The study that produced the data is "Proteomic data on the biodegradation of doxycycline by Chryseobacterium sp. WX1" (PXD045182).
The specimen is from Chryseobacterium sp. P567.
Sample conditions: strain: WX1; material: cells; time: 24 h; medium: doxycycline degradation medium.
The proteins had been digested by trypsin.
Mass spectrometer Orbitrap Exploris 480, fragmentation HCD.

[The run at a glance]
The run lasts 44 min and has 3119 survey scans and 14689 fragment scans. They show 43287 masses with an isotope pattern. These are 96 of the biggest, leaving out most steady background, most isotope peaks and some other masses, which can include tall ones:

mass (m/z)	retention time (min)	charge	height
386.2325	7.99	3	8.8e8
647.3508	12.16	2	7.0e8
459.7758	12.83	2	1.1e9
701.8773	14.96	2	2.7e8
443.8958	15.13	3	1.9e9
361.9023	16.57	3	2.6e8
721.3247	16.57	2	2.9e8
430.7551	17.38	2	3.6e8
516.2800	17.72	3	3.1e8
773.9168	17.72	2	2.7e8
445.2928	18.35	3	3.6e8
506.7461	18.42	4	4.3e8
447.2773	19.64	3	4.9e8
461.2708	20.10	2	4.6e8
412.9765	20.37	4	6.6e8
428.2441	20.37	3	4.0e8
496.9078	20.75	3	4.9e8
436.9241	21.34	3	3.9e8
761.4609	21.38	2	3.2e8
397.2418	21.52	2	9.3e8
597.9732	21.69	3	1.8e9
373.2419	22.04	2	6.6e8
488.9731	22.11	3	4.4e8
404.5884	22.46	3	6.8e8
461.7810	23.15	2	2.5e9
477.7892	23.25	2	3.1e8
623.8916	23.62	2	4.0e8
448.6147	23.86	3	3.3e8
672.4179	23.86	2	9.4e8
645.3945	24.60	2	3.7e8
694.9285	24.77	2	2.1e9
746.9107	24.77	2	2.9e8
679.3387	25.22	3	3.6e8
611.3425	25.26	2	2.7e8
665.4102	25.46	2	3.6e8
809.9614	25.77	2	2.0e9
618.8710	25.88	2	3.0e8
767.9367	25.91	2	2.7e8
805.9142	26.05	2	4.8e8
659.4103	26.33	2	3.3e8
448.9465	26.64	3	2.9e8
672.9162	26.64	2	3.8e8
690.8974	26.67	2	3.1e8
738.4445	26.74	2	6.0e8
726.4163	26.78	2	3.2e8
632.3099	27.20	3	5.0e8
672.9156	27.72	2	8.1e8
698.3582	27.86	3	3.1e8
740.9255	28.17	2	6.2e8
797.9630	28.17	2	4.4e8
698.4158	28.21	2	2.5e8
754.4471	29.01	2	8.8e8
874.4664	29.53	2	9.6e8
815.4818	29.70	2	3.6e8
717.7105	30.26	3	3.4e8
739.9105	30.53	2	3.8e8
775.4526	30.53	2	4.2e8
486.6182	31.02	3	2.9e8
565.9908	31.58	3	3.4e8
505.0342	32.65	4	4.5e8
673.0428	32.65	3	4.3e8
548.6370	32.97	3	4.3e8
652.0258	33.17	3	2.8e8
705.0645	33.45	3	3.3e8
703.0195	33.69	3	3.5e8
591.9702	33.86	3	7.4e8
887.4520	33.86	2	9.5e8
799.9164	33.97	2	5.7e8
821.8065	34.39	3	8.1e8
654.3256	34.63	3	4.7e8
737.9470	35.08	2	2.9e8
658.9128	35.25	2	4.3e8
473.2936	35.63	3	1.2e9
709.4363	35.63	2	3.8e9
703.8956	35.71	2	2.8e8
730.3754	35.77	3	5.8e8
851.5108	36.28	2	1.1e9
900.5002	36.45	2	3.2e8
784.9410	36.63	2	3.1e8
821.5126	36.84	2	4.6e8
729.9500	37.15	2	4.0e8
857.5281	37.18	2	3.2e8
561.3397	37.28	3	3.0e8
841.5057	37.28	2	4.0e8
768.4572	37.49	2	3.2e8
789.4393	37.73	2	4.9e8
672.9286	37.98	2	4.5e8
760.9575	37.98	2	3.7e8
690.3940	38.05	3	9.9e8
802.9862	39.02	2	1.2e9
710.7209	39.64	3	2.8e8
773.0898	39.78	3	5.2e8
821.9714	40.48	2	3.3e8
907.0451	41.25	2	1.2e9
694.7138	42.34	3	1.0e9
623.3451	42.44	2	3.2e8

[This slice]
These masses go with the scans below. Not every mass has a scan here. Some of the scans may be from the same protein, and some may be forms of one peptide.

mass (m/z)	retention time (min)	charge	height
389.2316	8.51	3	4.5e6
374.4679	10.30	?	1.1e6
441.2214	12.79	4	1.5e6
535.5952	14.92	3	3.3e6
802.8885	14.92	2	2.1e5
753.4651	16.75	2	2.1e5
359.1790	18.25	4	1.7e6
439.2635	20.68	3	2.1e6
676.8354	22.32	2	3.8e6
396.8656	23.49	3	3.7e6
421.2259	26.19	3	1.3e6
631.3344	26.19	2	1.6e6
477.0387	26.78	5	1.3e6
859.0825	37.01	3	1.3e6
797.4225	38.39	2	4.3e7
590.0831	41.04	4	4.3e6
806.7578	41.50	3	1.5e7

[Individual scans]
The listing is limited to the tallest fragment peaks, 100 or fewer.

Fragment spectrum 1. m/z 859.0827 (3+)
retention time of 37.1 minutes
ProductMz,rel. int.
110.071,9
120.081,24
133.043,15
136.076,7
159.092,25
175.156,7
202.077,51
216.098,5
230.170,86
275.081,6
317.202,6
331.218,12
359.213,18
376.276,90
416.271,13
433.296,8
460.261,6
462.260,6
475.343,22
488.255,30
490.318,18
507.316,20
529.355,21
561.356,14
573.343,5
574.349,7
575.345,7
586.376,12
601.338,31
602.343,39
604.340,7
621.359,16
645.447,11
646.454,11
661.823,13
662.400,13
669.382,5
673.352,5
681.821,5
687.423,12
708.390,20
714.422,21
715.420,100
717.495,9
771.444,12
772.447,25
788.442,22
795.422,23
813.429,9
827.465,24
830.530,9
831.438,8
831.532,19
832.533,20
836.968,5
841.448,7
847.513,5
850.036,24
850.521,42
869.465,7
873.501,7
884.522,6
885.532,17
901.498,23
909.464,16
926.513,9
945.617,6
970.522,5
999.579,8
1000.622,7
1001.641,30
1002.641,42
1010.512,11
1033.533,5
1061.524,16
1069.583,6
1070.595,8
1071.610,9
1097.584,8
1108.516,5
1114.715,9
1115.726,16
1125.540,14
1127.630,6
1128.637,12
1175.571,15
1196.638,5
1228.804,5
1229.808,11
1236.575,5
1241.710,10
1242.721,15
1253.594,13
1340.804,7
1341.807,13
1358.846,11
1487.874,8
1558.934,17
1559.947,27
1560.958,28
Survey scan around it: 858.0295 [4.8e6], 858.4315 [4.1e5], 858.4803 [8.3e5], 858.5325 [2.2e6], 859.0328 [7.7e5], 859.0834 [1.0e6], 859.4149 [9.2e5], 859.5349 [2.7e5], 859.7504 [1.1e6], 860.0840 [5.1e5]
Marked peaks: y1 (376.276); y2 (507.316); y3 (621.359); y4 (708.390); y5 (795.422); y6 (909.464); y7 (1010.512); y8 (1125.540); y10 (1253.594); b1 (317.202); b2 (416.271); b3 (529.355); b4 (586.376); b5 (715.420); b6 (901.498); b7 (1061.524); b8 (1175.571); y8-NH3 (1108.516); y10-NH3 (1236.575); a5 (687.423); a6 (873.501); a7 (1033.533); Imm-F (120.081); Imm-C(cam) (133.043); Imm-W (159.092); tag ion (230.170)
Top candidate: [TMT6plex]-SVIGEWC[Carbamidomethyl]NFGADTNSSNMK[TMT6plex], 99%
From: Glucose-1-phosphate thymidylyltransferase (EU348_01515, A0A411DTS6, Chryseobacterium indologenes)

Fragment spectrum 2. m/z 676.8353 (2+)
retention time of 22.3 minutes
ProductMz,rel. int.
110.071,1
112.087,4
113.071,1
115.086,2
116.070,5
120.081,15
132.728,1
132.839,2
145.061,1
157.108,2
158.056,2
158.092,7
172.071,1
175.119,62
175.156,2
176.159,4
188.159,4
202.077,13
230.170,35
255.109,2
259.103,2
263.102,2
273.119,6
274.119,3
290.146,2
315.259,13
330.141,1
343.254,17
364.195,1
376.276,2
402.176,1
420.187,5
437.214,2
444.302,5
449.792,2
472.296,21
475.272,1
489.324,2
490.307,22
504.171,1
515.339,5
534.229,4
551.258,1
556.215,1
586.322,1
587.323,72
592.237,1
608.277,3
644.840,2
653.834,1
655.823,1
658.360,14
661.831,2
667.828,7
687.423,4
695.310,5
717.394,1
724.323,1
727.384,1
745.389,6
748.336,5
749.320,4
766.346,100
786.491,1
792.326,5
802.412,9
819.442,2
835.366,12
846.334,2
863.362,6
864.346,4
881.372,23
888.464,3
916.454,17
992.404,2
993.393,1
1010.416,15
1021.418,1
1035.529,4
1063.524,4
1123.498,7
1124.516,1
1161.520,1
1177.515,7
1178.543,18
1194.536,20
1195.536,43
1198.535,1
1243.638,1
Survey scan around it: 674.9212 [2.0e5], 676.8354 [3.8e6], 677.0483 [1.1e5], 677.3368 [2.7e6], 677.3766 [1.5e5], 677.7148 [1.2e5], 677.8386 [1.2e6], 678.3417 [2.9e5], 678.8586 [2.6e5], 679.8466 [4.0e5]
Marked peaks: y1 (175.119); y2 (290.146); y3 (437.214); y4 (551.258); y5 (608.277); y6 (695.310); y7 (766.346); y8 (881.372); y9 (1010.416); b1 (343.254); b2 (472.296); b3 (587.323); b4 (658.360); b5 (745.389); b6 (802.412); b7 (916.454); b8 (1063.524); b9 (1178.543); y1-H2O (157.108); y1-NH3 (158.092); y2-NH3 (273.119); y3-NH3 (420.187); y4-NH3 (534.229); y7-H2O (748.336); y7-NH3 (749.320); y8-H2O (863.362); y8-NH3 (864.346); y9-H2O (992.404); y9-NH3 (993.393); b5-H2O (727.384); b9-NH3 (1161.520); a1 (315.259); a2 (444.302); a5 (717.394); a7 (888.464); a8 (1035.529); prec-H2O 2+ (667.828); int. SG (145.061); int. GN (172.071); int. SGN (259.103); int. FD (263.102); int. ASGN (330.141); Imm-R-NH3 (112.087); Imm-F (120.081); tag ion (230.170)
Top candidate: [TMT6plex]-LEN[Deamidated]ASGNFDR, 99%
From: Efflux RND transporter periplasmic adaptor subunit (EU348_18565, A0A411DRV0, Chryseobacterium indologenes)

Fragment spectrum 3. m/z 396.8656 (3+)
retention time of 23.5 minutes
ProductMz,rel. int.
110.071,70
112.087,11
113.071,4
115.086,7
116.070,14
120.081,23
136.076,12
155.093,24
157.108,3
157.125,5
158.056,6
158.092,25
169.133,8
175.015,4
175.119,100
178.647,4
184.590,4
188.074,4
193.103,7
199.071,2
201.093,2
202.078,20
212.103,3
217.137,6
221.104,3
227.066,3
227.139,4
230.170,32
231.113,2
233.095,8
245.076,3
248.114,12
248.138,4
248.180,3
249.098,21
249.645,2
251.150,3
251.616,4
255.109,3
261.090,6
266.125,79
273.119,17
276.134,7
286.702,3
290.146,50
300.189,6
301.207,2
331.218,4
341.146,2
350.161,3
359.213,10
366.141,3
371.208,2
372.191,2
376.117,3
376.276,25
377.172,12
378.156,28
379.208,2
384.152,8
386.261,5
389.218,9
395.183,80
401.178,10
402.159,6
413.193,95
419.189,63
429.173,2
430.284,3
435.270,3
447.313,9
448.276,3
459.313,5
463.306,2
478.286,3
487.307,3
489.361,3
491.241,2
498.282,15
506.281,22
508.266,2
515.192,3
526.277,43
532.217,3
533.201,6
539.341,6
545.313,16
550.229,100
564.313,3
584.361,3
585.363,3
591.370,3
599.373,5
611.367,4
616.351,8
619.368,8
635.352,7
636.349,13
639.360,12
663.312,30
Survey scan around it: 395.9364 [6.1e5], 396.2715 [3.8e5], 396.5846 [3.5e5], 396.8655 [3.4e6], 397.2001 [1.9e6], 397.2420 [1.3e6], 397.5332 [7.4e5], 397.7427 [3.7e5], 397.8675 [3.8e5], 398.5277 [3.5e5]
Marked peaks: y1 (175.119); y2 (290.146); y3 (419.189); y4 (550.229); y5 (663.312); b2 (266.125); b3 (413.193); b4 (526.277); b5 (639.360); y1-H2O (157.108); y1-NH3 (158.092); y2-NH3 (273.119); y3-H2O (401.178); y3-NH3 (402.159); y3-H2O 2+ (201.093); y4-H2O (532.217); y4-NH3 (533.201); b2-H2O (248.114); b2-NH3 (249.098); b3-H2O (395.183); b4-H2O (508.266); a4 (498.282); a5 (611.367); int. ED-H2O (227.066); int. ME-CO (233.095); int. ED (245.076); int. QF-CO (248.138); int. ME (261.090); int. QF (276.134); int. MED (376.117); int. QFL (389.218); Imm-H (110.071); Imm-R-NH3 (112.087); Imm-F (120.081)
Top candidate: HQFLLMEDR, 99%
From: Orotate phosphoribosyltransferase (pyrE, A0A1Z3W4F0, Chryseobacterium indologenes)

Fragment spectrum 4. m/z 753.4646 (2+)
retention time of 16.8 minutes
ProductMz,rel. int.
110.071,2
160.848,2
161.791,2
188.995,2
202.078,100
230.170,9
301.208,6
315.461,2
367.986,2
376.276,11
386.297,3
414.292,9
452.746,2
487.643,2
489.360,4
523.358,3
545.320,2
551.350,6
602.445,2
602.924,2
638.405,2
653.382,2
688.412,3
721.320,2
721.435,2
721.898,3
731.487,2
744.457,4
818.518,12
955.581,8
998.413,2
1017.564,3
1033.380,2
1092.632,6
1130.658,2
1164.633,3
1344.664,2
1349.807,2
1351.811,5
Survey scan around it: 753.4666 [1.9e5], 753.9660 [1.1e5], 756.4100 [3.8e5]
Marked peaks: y1 (376.276); y2 (489.360); y3 (602.445); y4 (731.487); y5 (818.518); y6 (955.581); y7 (1092.632); b1 (301.208); b2 (414.292); b3 (551.350); b4 (688.412); b6 2+ (452.746); b7 (1017.564); b8 (1130.658); a2 (386.297); a3 (523.358); prec-H2O 2+ (744.457); Imm-H (110.071); tag ion (230.170)
Top candidate: [TMT6plex]-AIHHSEIIK[TMT6plex], 99%
From: Phytanoyl-CoA dioxygenase (EU348_21645, A0A411DTK6, Chryseobacterium indologenes)

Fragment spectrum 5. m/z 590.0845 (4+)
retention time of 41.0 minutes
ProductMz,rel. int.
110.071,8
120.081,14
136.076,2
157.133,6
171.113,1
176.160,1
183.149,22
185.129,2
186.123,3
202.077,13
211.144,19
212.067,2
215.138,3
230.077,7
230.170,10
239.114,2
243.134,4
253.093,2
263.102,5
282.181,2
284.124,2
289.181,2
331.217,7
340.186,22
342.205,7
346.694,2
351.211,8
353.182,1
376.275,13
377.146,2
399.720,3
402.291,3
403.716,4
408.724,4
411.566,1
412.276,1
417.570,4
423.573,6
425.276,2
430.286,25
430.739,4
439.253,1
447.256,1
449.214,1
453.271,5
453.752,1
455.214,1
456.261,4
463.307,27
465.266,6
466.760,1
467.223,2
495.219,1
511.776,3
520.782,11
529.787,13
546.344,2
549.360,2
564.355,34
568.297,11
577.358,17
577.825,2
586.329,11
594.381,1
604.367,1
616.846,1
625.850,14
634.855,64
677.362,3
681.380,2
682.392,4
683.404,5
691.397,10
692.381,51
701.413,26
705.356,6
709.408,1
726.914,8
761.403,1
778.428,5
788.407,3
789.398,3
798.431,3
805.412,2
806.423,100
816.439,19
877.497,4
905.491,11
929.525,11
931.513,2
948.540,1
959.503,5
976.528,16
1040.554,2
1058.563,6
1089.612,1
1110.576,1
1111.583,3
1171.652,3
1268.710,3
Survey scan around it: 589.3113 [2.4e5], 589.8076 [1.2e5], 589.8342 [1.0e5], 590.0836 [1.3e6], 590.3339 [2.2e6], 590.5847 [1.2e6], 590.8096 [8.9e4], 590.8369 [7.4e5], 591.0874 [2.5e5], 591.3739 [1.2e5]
Marked peaks: y1 (376.275); y2 (463.307); y3 (564.355); y4 (701.413); y4 2+ (351.211); y5 (816.439); y5 2+ (408.724); y6 (929.525); y6 2+ (465.266); y7 (1058.563); y7 2+ (529.787); y8 (1171.652); y8 2+ (586.329); y9 (1268.710); y9 2+ (634.855); y9 3+ (423.573); y10 2+ (691.397); y11 2+ (726.914); b1 (331.217); b2 (430.286); b3 (577.358); b4 (692.381); b5 (806.423); b6 (905.491); b7 (976.528); b8 (1089.612); y3-H2O (546.344); y4-H2O (683.404); y4-H2O 2+ (342.205); y5-H2O (798.431); y5-H2O 2+ (399.720); y6-H2O 2+ (456.261); y7-H2O (1040.554); y7-H2O 2+ (520.782); y9-H2O 2+ (625.850); y10-H2O 2+ (682.392); b2-H2O (412.276); b5-H2O (788.407); b5-NH3 (789.398); b7-NH3 (959.503); a2 (402.291); a3 (549.360); a5 (778.428); a6 (877.497); a7 (948.540); int. AL-CO (157.133); int. VA (171.113); int. LP-CO (183.149); int. AL (185.129); int. LP (211.144); int. LE-CO (215.138); int. DN (230.077); int. HT (239.114); int. LE (243.134); int. DH (253.093); int. FD (263.102); int. ALP (282.181); int. PLE (340.186); int. FDN (377.146); int. LPLE (453.271); int. LDHT (467.223); int. ELDH (495.219); int. PLELD (568.297); int. PLELDH (705.356); Imm-H (110.071); Imm-F (120.081); tag ion (230.170)
Top candidate: [TMT6plex]-TVFDNVALPLELDHTSK[TMT6plex], 99%
From: a variant or close relative of Cell division ATP-binding protein FtsE (metN, A0A0N0ZWM0, Chryseobacterium indologenes)

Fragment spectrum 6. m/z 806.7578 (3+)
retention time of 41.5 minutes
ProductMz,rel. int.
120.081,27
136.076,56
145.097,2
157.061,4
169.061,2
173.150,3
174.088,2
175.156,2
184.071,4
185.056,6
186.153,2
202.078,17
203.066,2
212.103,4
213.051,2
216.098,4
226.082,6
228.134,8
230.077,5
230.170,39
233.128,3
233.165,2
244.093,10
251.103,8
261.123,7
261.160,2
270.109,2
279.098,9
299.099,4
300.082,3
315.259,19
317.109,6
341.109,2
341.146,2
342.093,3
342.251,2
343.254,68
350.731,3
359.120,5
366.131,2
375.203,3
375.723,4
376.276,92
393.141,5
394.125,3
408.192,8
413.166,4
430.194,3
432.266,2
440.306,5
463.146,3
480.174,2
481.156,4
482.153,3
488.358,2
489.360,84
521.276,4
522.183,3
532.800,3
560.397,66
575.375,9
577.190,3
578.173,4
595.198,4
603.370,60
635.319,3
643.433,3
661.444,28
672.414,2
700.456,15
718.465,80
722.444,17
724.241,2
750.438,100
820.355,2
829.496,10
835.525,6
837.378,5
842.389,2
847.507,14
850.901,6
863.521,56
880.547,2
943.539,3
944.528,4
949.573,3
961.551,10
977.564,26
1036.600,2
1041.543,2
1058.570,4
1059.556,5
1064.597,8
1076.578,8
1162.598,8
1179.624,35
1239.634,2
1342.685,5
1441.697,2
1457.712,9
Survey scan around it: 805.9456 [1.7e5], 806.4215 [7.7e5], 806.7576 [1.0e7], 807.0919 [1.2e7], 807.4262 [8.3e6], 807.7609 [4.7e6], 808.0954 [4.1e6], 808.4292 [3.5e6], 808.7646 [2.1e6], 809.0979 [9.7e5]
Marked peaks: y1 (376.276); y2 (489.360); y3 (560.397); y4 (661.444); y5 (718.465); y6 (847.507); y7 (961.551); y8 (1076.578); y9 (1239.634); y11 (1441.697); b1 (343.254); b2 (440.306); b3 (603.370); b4 (750.438); b5 (863.521); b6 (977.564); b7 (1064.597); b8 (1179.624); b9 (1342.685); b10 (1457.712); y4-H2O (643.433); y5-H2O (700.456); y5-H2O 2+ (350.731); y6-H2O (829.496); y7-H2O (943.539); y7-NH3 (944.528); y8-H2O (1058.570); y8-NH3 (1059.556); b8-NH3 (1162.598); a1 (315.259); a3 (575.375); a4 (722.444); a5 (835.525); a6 (949.573); a7 (1036.600); int. SD-H2O (185.056); int. SD (203.066); int. NE-CO (216.098); int. NE-H2O (226.082); int. LN (228.134); int. DN (230.077); int. PY-CO (233.128); int. FL-CO (233.165); int. NE (244.093); int. DY-CO (251.103); int. PY (261.123); int. FL (261.160); int. DY (279.098); int. NSD-H2O (299.099); int. NSD (317.109); int. DNE-H2O (341.109); int. DNE (359.120); int. SDY (366.131); int. FLN (375.203); int. YDN (393.141); int. DYD (394.125); int. PYF (408.192); int. LNSD (430.194); int. NSDY (480.174); int. SDYD (481.156); int. PYFL (521.276); int. YDNE (522.183); int. PYFLN (635.319); Imm-F (120.081); Imm-Y (136.076); tag ion (230.170)
Top candidate: [TMT6plex]-LPYFLNSDYDNEGTALK[TMT6plex], 99%
From: Phytanoyl-CoA dioxygenase (EU348_21645, A0A411DTK6, Chryseobacterium indologenes)

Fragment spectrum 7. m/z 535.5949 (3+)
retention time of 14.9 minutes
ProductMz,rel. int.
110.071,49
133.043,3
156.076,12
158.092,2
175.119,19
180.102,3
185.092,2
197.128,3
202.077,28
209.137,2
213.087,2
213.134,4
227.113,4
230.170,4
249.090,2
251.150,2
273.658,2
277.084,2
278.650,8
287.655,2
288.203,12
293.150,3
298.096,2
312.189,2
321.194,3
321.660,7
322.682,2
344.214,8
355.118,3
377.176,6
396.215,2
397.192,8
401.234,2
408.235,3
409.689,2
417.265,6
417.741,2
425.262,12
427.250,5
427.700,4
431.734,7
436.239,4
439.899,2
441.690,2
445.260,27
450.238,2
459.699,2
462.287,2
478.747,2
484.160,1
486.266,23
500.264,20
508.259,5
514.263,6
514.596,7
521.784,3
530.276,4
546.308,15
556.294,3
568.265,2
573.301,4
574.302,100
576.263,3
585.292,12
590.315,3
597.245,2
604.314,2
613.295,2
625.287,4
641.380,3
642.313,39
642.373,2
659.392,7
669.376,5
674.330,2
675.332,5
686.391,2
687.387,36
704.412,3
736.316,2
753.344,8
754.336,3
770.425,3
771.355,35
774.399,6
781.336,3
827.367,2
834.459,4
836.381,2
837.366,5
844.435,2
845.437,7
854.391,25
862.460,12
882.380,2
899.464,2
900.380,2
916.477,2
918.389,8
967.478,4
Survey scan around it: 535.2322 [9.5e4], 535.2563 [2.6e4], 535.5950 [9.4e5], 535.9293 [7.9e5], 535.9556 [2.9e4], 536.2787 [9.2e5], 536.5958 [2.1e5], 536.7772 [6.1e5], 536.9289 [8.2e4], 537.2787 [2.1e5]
Marked peaks: y1 (175.119); y2 (288.203); y3 (425.262); y3 2+ (213.134); y4 (585.292); y4 2+ (293.150); y5 (642.313); y5 2+ (321.660); y6 (771.355); y7 (918.389); y7 2+ (459.699); b1 (344.214); b2 (445.260); b3 (574.302); b4 (687.387); y1-NH3 (158.092); y3-NH3 (408.235); y4-NH3 (568.265); y5-NH3 (625.287); y6-H2O (753.344); y6-NH3 (754.336); y6-H2O 2+ (377.176); y7-CH4SO (854.391); y7-H2O (900.380); y7-CH4SO 2+ (427.700); y8-CH4SO (967.478); b2-H2O (427.250); b3-H2O (556.294); b4-H2O (669.376); b5-CH4SO (770.425); b6-CH4SO (899.464); a2 (417.265); a3 (546.308); a4 (659.392); prec-CH4SO 3+ (514.263); int. M[Oxidation]E-CO (249.090); int. HL (251.150); int. M[Oxidation]E (277.084); int. C[Carbamidomethyl]H (298.096); int. GC[Carbamidomethyl]H (355.118); int. EGC[Carbamidomethyl]H (484.160); Imm-H (110.071); Imm-C(cam) (133.043); tag ion (230.170); prec-CH4SO 3+ isotope (514.596)
Top candidate: [TMT6plex]-NTEIM[Oxidation]EGC[Carbamidomethyl]HLR, 99%
From: a variant or close relative of Glucose-1-phosphate thymidylyltransferase (EU348_01515, A0A411DTS6, Chryseobacterium indologenes)

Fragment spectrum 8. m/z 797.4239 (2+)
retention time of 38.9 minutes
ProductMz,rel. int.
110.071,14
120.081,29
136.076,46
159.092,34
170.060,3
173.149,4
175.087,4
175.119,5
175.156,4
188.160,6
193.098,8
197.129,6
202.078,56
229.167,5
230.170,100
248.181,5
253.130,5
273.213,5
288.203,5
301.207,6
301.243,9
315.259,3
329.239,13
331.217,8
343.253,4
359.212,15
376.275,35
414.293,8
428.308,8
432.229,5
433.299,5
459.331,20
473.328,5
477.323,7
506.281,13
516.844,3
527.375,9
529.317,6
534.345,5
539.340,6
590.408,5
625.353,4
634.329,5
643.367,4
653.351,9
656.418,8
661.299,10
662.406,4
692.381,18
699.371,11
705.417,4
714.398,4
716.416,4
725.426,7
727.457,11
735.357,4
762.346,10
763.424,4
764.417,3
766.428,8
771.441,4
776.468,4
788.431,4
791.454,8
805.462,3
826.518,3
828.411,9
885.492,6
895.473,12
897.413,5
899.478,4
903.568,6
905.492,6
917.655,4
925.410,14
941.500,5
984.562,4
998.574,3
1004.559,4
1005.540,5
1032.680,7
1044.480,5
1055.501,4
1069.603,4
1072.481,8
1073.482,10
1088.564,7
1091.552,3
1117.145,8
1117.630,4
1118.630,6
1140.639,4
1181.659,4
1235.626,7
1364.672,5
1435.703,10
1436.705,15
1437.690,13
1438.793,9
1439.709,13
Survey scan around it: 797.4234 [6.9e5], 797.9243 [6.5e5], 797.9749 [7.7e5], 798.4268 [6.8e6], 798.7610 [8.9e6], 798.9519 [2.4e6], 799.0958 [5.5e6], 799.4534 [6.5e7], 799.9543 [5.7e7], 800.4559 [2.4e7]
Marked peaks: y1 (376.275); y2 (539.340); y3 (699.371); y4 (828.411); y5 (941.500); y6 (1088.564); y7 (1235.626); b1 (359.212); b2 (506.281); b3 (653.351); b4 (766.428); b5 (895.473); b6 (1055.501); a1 (331.217); a3 (625.353); Imm-F (120.081); Imm-Y (136.076); tag ion (230.170)
Top candidate: [TMT6plex]-EFFLEC[Carbamidomethyl]YK[TMT6plex], 99%
From: Orotate phosphoribosyltransferase (pyrE, A0A1Z3W4F0, Chryseobacterium indologenes)

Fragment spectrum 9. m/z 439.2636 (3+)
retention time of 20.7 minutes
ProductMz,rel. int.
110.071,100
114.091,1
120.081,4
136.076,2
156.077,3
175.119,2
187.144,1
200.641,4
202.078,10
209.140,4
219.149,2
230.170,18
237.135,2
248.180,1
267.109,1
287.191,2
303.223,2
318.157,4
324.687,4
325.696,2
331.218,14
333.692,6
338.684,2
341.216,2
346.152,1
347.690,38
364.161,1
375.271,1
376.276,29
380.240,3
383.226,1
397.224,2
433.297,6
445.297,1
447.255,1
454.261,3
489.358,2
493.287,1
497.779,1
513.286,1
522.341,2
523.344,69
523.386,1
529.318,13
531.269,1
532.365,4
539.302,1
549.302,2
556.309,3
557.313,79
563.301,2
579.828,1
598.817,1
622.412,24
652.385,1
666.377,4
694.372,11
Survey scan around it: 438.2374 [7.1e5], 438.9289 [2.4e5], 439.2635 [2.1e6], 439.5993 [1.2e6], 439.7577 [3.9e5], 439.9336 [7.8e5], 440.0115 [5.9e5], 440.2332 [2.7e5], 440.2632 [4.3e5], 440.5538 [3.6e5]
Marked peaks: y1 (376.276); y2 (523.344); y3 (622.412); y4 2+ (380.240); y6 2+ (493.287); b1 (331.218); b3 (557.313); b4 (694.372); b4 2+ (347.690); b5 2+ (397.224); b3-H2O (539.302); b4-H2O 2+ (338.684); a1 (303.223); a3 (529.318); a4 (666.377); int. HV-CO (209.140); int. HV (237.135); int. EH (267.109); int. PEH-H2O (346.152); int. PEH (364.161); Imm-H (110.071); Imm-F (120.081); tag ion (230.170)
Top candidate: [TMT6plex]-TPEHVFK[TMT6plex], 95%
From: Orotate phosphoribosyltransferase (pyrE, A0A1Z3W4F0, Chryseobacterium indologenes)

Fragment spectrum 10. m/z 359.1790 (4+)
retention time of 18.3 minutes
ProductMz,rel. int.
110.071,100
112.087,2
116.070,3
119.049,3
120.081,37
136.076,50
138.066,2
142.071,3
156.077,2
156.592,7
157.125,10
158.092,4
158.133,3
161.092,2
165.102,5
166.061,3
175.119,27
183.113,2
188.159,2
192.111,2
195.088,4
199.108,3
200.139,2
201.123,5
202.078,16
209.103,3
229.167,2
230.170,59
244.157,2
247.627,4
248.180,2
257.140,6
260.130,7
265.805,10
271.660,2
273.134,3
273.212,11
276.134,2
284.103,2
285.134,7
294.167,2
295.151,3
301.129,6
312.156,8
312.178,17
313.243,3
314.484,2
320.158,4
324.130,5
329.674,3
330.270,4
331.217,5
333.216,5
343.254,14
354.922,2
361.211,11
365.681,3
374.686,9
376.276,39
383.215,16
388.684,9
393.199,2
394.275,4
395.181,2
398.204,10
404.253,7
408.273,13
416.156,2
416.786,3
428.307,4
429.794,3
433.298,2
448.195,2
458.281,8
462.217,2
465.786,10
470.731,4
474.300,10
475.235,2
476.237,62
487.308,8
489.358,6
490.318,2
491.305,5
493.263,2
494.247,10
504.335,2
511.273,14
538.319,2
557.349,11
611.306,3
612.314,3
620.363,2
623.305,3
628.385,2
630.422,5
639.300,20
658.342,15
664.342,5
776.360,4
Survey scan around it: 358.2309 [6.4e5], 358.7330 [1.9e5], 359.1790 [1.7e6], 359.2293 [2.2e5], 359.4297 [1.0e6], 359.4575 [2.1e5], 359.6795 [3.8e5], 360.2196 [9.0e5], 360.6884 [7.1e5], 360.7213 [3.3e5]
Marked peaks: y1 (175.119); y2 (312.178); y2 2+ (156.592); y3 (383.215); y3 2+ (192.111); y4 (511.273); y5 (658.342); y5 2+ (329.674); y6 2+ (398.204); y6 3+ (265.805); y7 3+ (320.158); b1 (361.211); b2 (476.237); b3 (639.300); b4 (776.360); b4 2+ (388.684); b5 2+ (462.217); y1-NH3 (158.092); y2-H2O (294.167); y2-NH3 (295.151); y4-H2O (493.263); y4-NH3 (494.247); y4-NH3 2+ (247.627); a1 (333.216); a3 (611.306); prec-NH3 4+ (354.922); int. AH (209.103); int. HF-CO (257.140); int. YH-CO (273.134); int. FQ (276.134); int. HF (285.134); int. YH (301.129); int. N[Deamidated]YH (416.156); int. YHF (448.195); Imm-H (110.071); Imm-R-NH3 (112.087); Imm-F (120.081); Imm-Y (136.076); tag ion (230.170)
Top candidate: [TMT6plex]-MN[Deamidated]YHFQAHR, 99%
From: DinB family protein (EU348_03880, A0A411DJ19, Chryseobacterium indologenes)

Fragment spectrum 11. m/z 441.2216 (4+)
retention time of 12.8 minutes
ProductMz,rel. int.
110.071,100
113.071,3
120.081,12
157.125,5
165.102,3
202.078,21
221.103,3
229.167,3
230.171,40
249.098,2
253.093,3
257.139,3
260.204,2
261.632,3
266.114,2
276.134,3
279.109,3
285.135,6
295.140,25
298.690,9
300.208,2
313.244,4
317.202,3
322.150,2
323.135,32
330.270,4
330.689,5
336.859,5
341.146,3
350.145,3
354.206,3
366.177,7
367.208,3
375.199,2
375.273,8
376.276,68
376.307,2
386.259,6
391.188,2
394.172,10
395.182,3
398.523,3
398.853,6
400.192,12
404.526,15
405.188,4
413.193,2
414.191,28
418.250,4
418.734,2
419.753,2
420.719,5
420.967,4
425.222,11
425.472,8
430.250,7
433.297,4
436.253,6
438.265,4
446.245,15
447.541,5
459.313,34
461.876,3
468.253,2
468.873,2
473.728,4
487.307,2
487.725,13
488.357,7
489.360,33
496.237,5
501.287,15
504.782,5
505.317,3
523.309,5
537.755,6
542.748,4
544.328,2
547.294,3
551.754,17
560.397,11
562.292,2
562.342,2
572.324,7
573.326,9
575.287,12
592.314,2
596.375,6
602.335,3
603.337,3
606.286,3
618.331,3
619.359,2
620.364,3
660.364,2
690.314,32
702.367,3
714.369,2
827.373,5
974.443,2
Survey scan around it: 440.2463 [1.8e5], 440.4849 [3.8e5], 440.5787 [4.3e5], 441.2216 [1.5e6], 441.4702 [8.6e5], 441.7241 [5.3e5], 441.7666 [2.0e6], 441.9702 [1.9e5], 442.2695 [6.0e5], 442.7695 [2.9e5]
Marked peaks: y1 (376.276); y2 (523.309); y3 (660.364); y3 2+ (330.689); y5 2+ (468.253); b1 (317.202); b2 (446.245); b3 (575.287); b4 (690.314); b5 (827.373); b5 2+ (414.191); b6 (974.443); b6 2+ (487.725); b7 2+ (551.754); y2-CH4SO (459.313); y3-CH4SO (596.375); y3-CH4SO 2+ (298.690); y5-CH4SO 2+ (436.253); b5-H2O 2+ (405.188); b7-H2O 2+ (542.748); a2 (418.250); a3 (547.294); prec-CH4SO 4+ (425.222); int. HFQ (413.193); Imm-H (110.071); Imm-F (120.081); tag ion (230.171); prec-CH4SO 4+ isotope (425.472)
Top candidate: [TMT6plex]-SEEDHFQHM[Oxidation]K[TMT6plex], 99%
From: NAD(P)H-dependent oxidoreductase (EU348_17535, A0A411DRC6, Chryseobacterium indologenes)

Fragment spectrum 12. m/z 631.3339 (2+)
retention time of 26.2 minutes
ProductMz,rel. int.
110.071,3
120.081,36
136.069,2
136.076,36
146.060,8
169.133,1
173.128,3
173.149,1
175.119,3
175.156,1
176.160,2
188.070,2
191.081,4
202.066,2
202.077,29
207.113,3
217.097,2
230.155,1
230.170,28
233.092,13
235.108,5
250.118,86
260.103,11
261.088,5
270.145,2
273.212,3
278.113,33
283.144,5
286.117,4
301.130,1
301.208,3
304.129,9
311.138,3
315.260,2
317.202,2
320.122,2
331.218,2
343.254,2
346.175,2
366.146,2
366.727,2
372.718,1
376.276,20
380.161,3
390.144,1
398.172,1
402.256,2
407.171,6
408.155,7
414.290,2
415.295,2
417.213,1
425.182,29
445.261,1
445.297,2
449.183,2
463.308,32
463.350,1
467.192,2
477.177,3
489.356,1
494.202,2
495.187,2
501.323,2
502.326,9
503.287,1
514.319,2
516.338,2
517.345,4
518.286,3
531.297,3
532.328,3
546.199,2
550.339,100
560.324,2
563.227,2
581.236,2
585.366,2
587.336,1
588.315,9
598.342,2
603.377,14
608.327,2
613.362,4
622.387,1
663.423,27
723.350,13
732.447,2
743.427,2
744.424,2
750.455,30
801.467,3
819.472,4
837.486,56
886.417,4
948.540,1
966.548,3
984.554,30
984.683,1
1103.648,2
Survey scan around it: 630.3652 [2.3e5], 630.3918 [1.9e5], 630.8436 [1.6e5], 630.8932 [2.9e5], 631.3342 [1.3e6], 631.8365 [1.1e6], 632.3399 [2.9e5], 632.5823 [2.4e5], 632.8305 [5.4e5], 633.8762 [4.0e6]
Marked peaks: y1 (376.276); y2 (463.308); y3 (550.339); y4 (663.423); y5 (750.455); y6 (837.486); y7 (984.554); b2 (278.113); b3 (425.182); y2-H2O (445.297); y3-H2O (532.328); y5-H2O (732.447); y5-H2O 2+ (366.727); y6-H2O (819.472); y7-H2O (966.548); b2-H2O (260.103); b2-NH3 (261.088); b3-H2O (407.171); b3-NH3 (408.155); b4-H2O (494.202); b4-NH3 (495.187); b5-H2O (581.236); a2 (250.118); int. FS-CO (207.113); int. FS-H2O (217.097); int. FS (235.108); int. YF-CO (283.144); int. YF (311.138); int. YFS-H2O (380.161); int. YFS (398.172); Imm-F (120.081); Imm-Y (136.076); tag ion (230.170)
Top candidate: NYFSSISSK[TMT6plex], 99%
From: Phytanoyl-CoA dioxygenase (EU348_21645, A0A411DTK6, Chryseobacterium indologenes)

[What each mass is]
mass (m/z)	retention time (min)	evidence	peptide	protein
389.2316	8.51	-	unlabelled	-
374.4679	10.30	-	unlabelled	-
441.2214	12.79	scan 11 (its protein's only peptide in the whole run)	[TMT6plex]-SEEDHFQHM[Oxidation]K[TMT6plex]	NAD(P)H-dependent oxidoreductase (A0A411DRC6) (rests on one peptide)
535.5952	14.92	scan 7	[TMT6plex]-NTEIM[Oxidation]EGC[Carbamidomethyl]HLR	a variant or close relative of Glucose-1-phosphate thymidylyltransferase (A0A411DTS6)
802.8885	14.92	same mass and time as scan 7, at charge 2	[TMT6plex]-NTEIM[Oxidation]EGC[Carbamidomethyl]HLR	a variant or close relative of Glucose-1-phosphate thymidylyltransferase (A0A411DTS6)
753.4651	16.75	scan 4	[TMT6plex]-AIHHSEIIK[TMT6plex]	Phytanoyl-CoA dioxygenase (A0A411DTK6)
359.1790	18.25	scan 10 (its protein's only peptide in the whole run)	[TMT6plex]-MN[Deamidated]YHFQAHR	DinB family protein (A0A411DJ19) (rests on one peptide)
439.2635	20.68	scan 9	[TMT6plex]-TPEHVFK[TMT6plex]	pyrE
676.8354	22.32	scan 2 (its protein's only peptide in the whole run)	[TMT6plex]-LEN[Deamidated]ASGNFDR	Efflux RND transporter periplasmic adaptor subunit (A0A411DRV0) (rests on one peptide)
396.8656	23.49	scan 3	HQFLLMEDR	pyrE
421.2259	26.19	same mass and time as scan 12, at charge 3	NYFSSISSK[TMT6plex]	Phytanoyl-CoA dioxygenase (A0A411DTK6)
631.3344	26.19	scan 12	NYFSSISSK[TMT6plex]	Phytanoyl-CoA dioxygenase (A0A411DTK6)
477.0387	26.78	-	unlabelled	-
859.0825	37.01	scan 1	[TMT6plex]-SVIGEWC[Carbamidomethyl]NFGADTNSSNMK[TMT6plex]	Glucose-1-phosphate thymidylyltransferase (A0A411DTS6)
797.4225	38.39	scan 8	[TMT6plex]-EFFLEC[Carbamidomethyl]YK[TMT6plex]	pyrE
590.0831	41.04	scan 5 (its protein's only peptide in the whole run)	[TMT6plex]-TVFDNVALPLELDHTSK[TMT6plex]	a variant or close relative of metN (rests on one peptide)
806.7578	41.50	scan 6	[TMT6plex]-LPYFLNSDYDNEGTALK[TMT6plex]	Phytanoyl-CoA dioxygenase (A0A411DTK6)

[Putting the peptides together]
- Scans 1 and 7: 2 peptides of Glucose-1-phosphate thymidylyltransferase (EU348_01515, A0A411DTS6, Chryseobacterium indologenes) or of its close relatives.
- Scans 3, 8 and 9: 3 peptides of Orotate phosphoribosyltransferase (pyrE, A0A1Z3W4F0, Chryseobacterium indologenes). These scans cover residues 6-13, 288-296 and 408-414 of its 459 residues.
- Scans 4, 6 and 12: 3 peptides of Phytanoyl-CoA dioxygenase (EU348_21645, A0A411DTK6, Chryseobacterium indologenes). These scans cover residues 38-46, 127-135 and 212-228 of its 310 residues.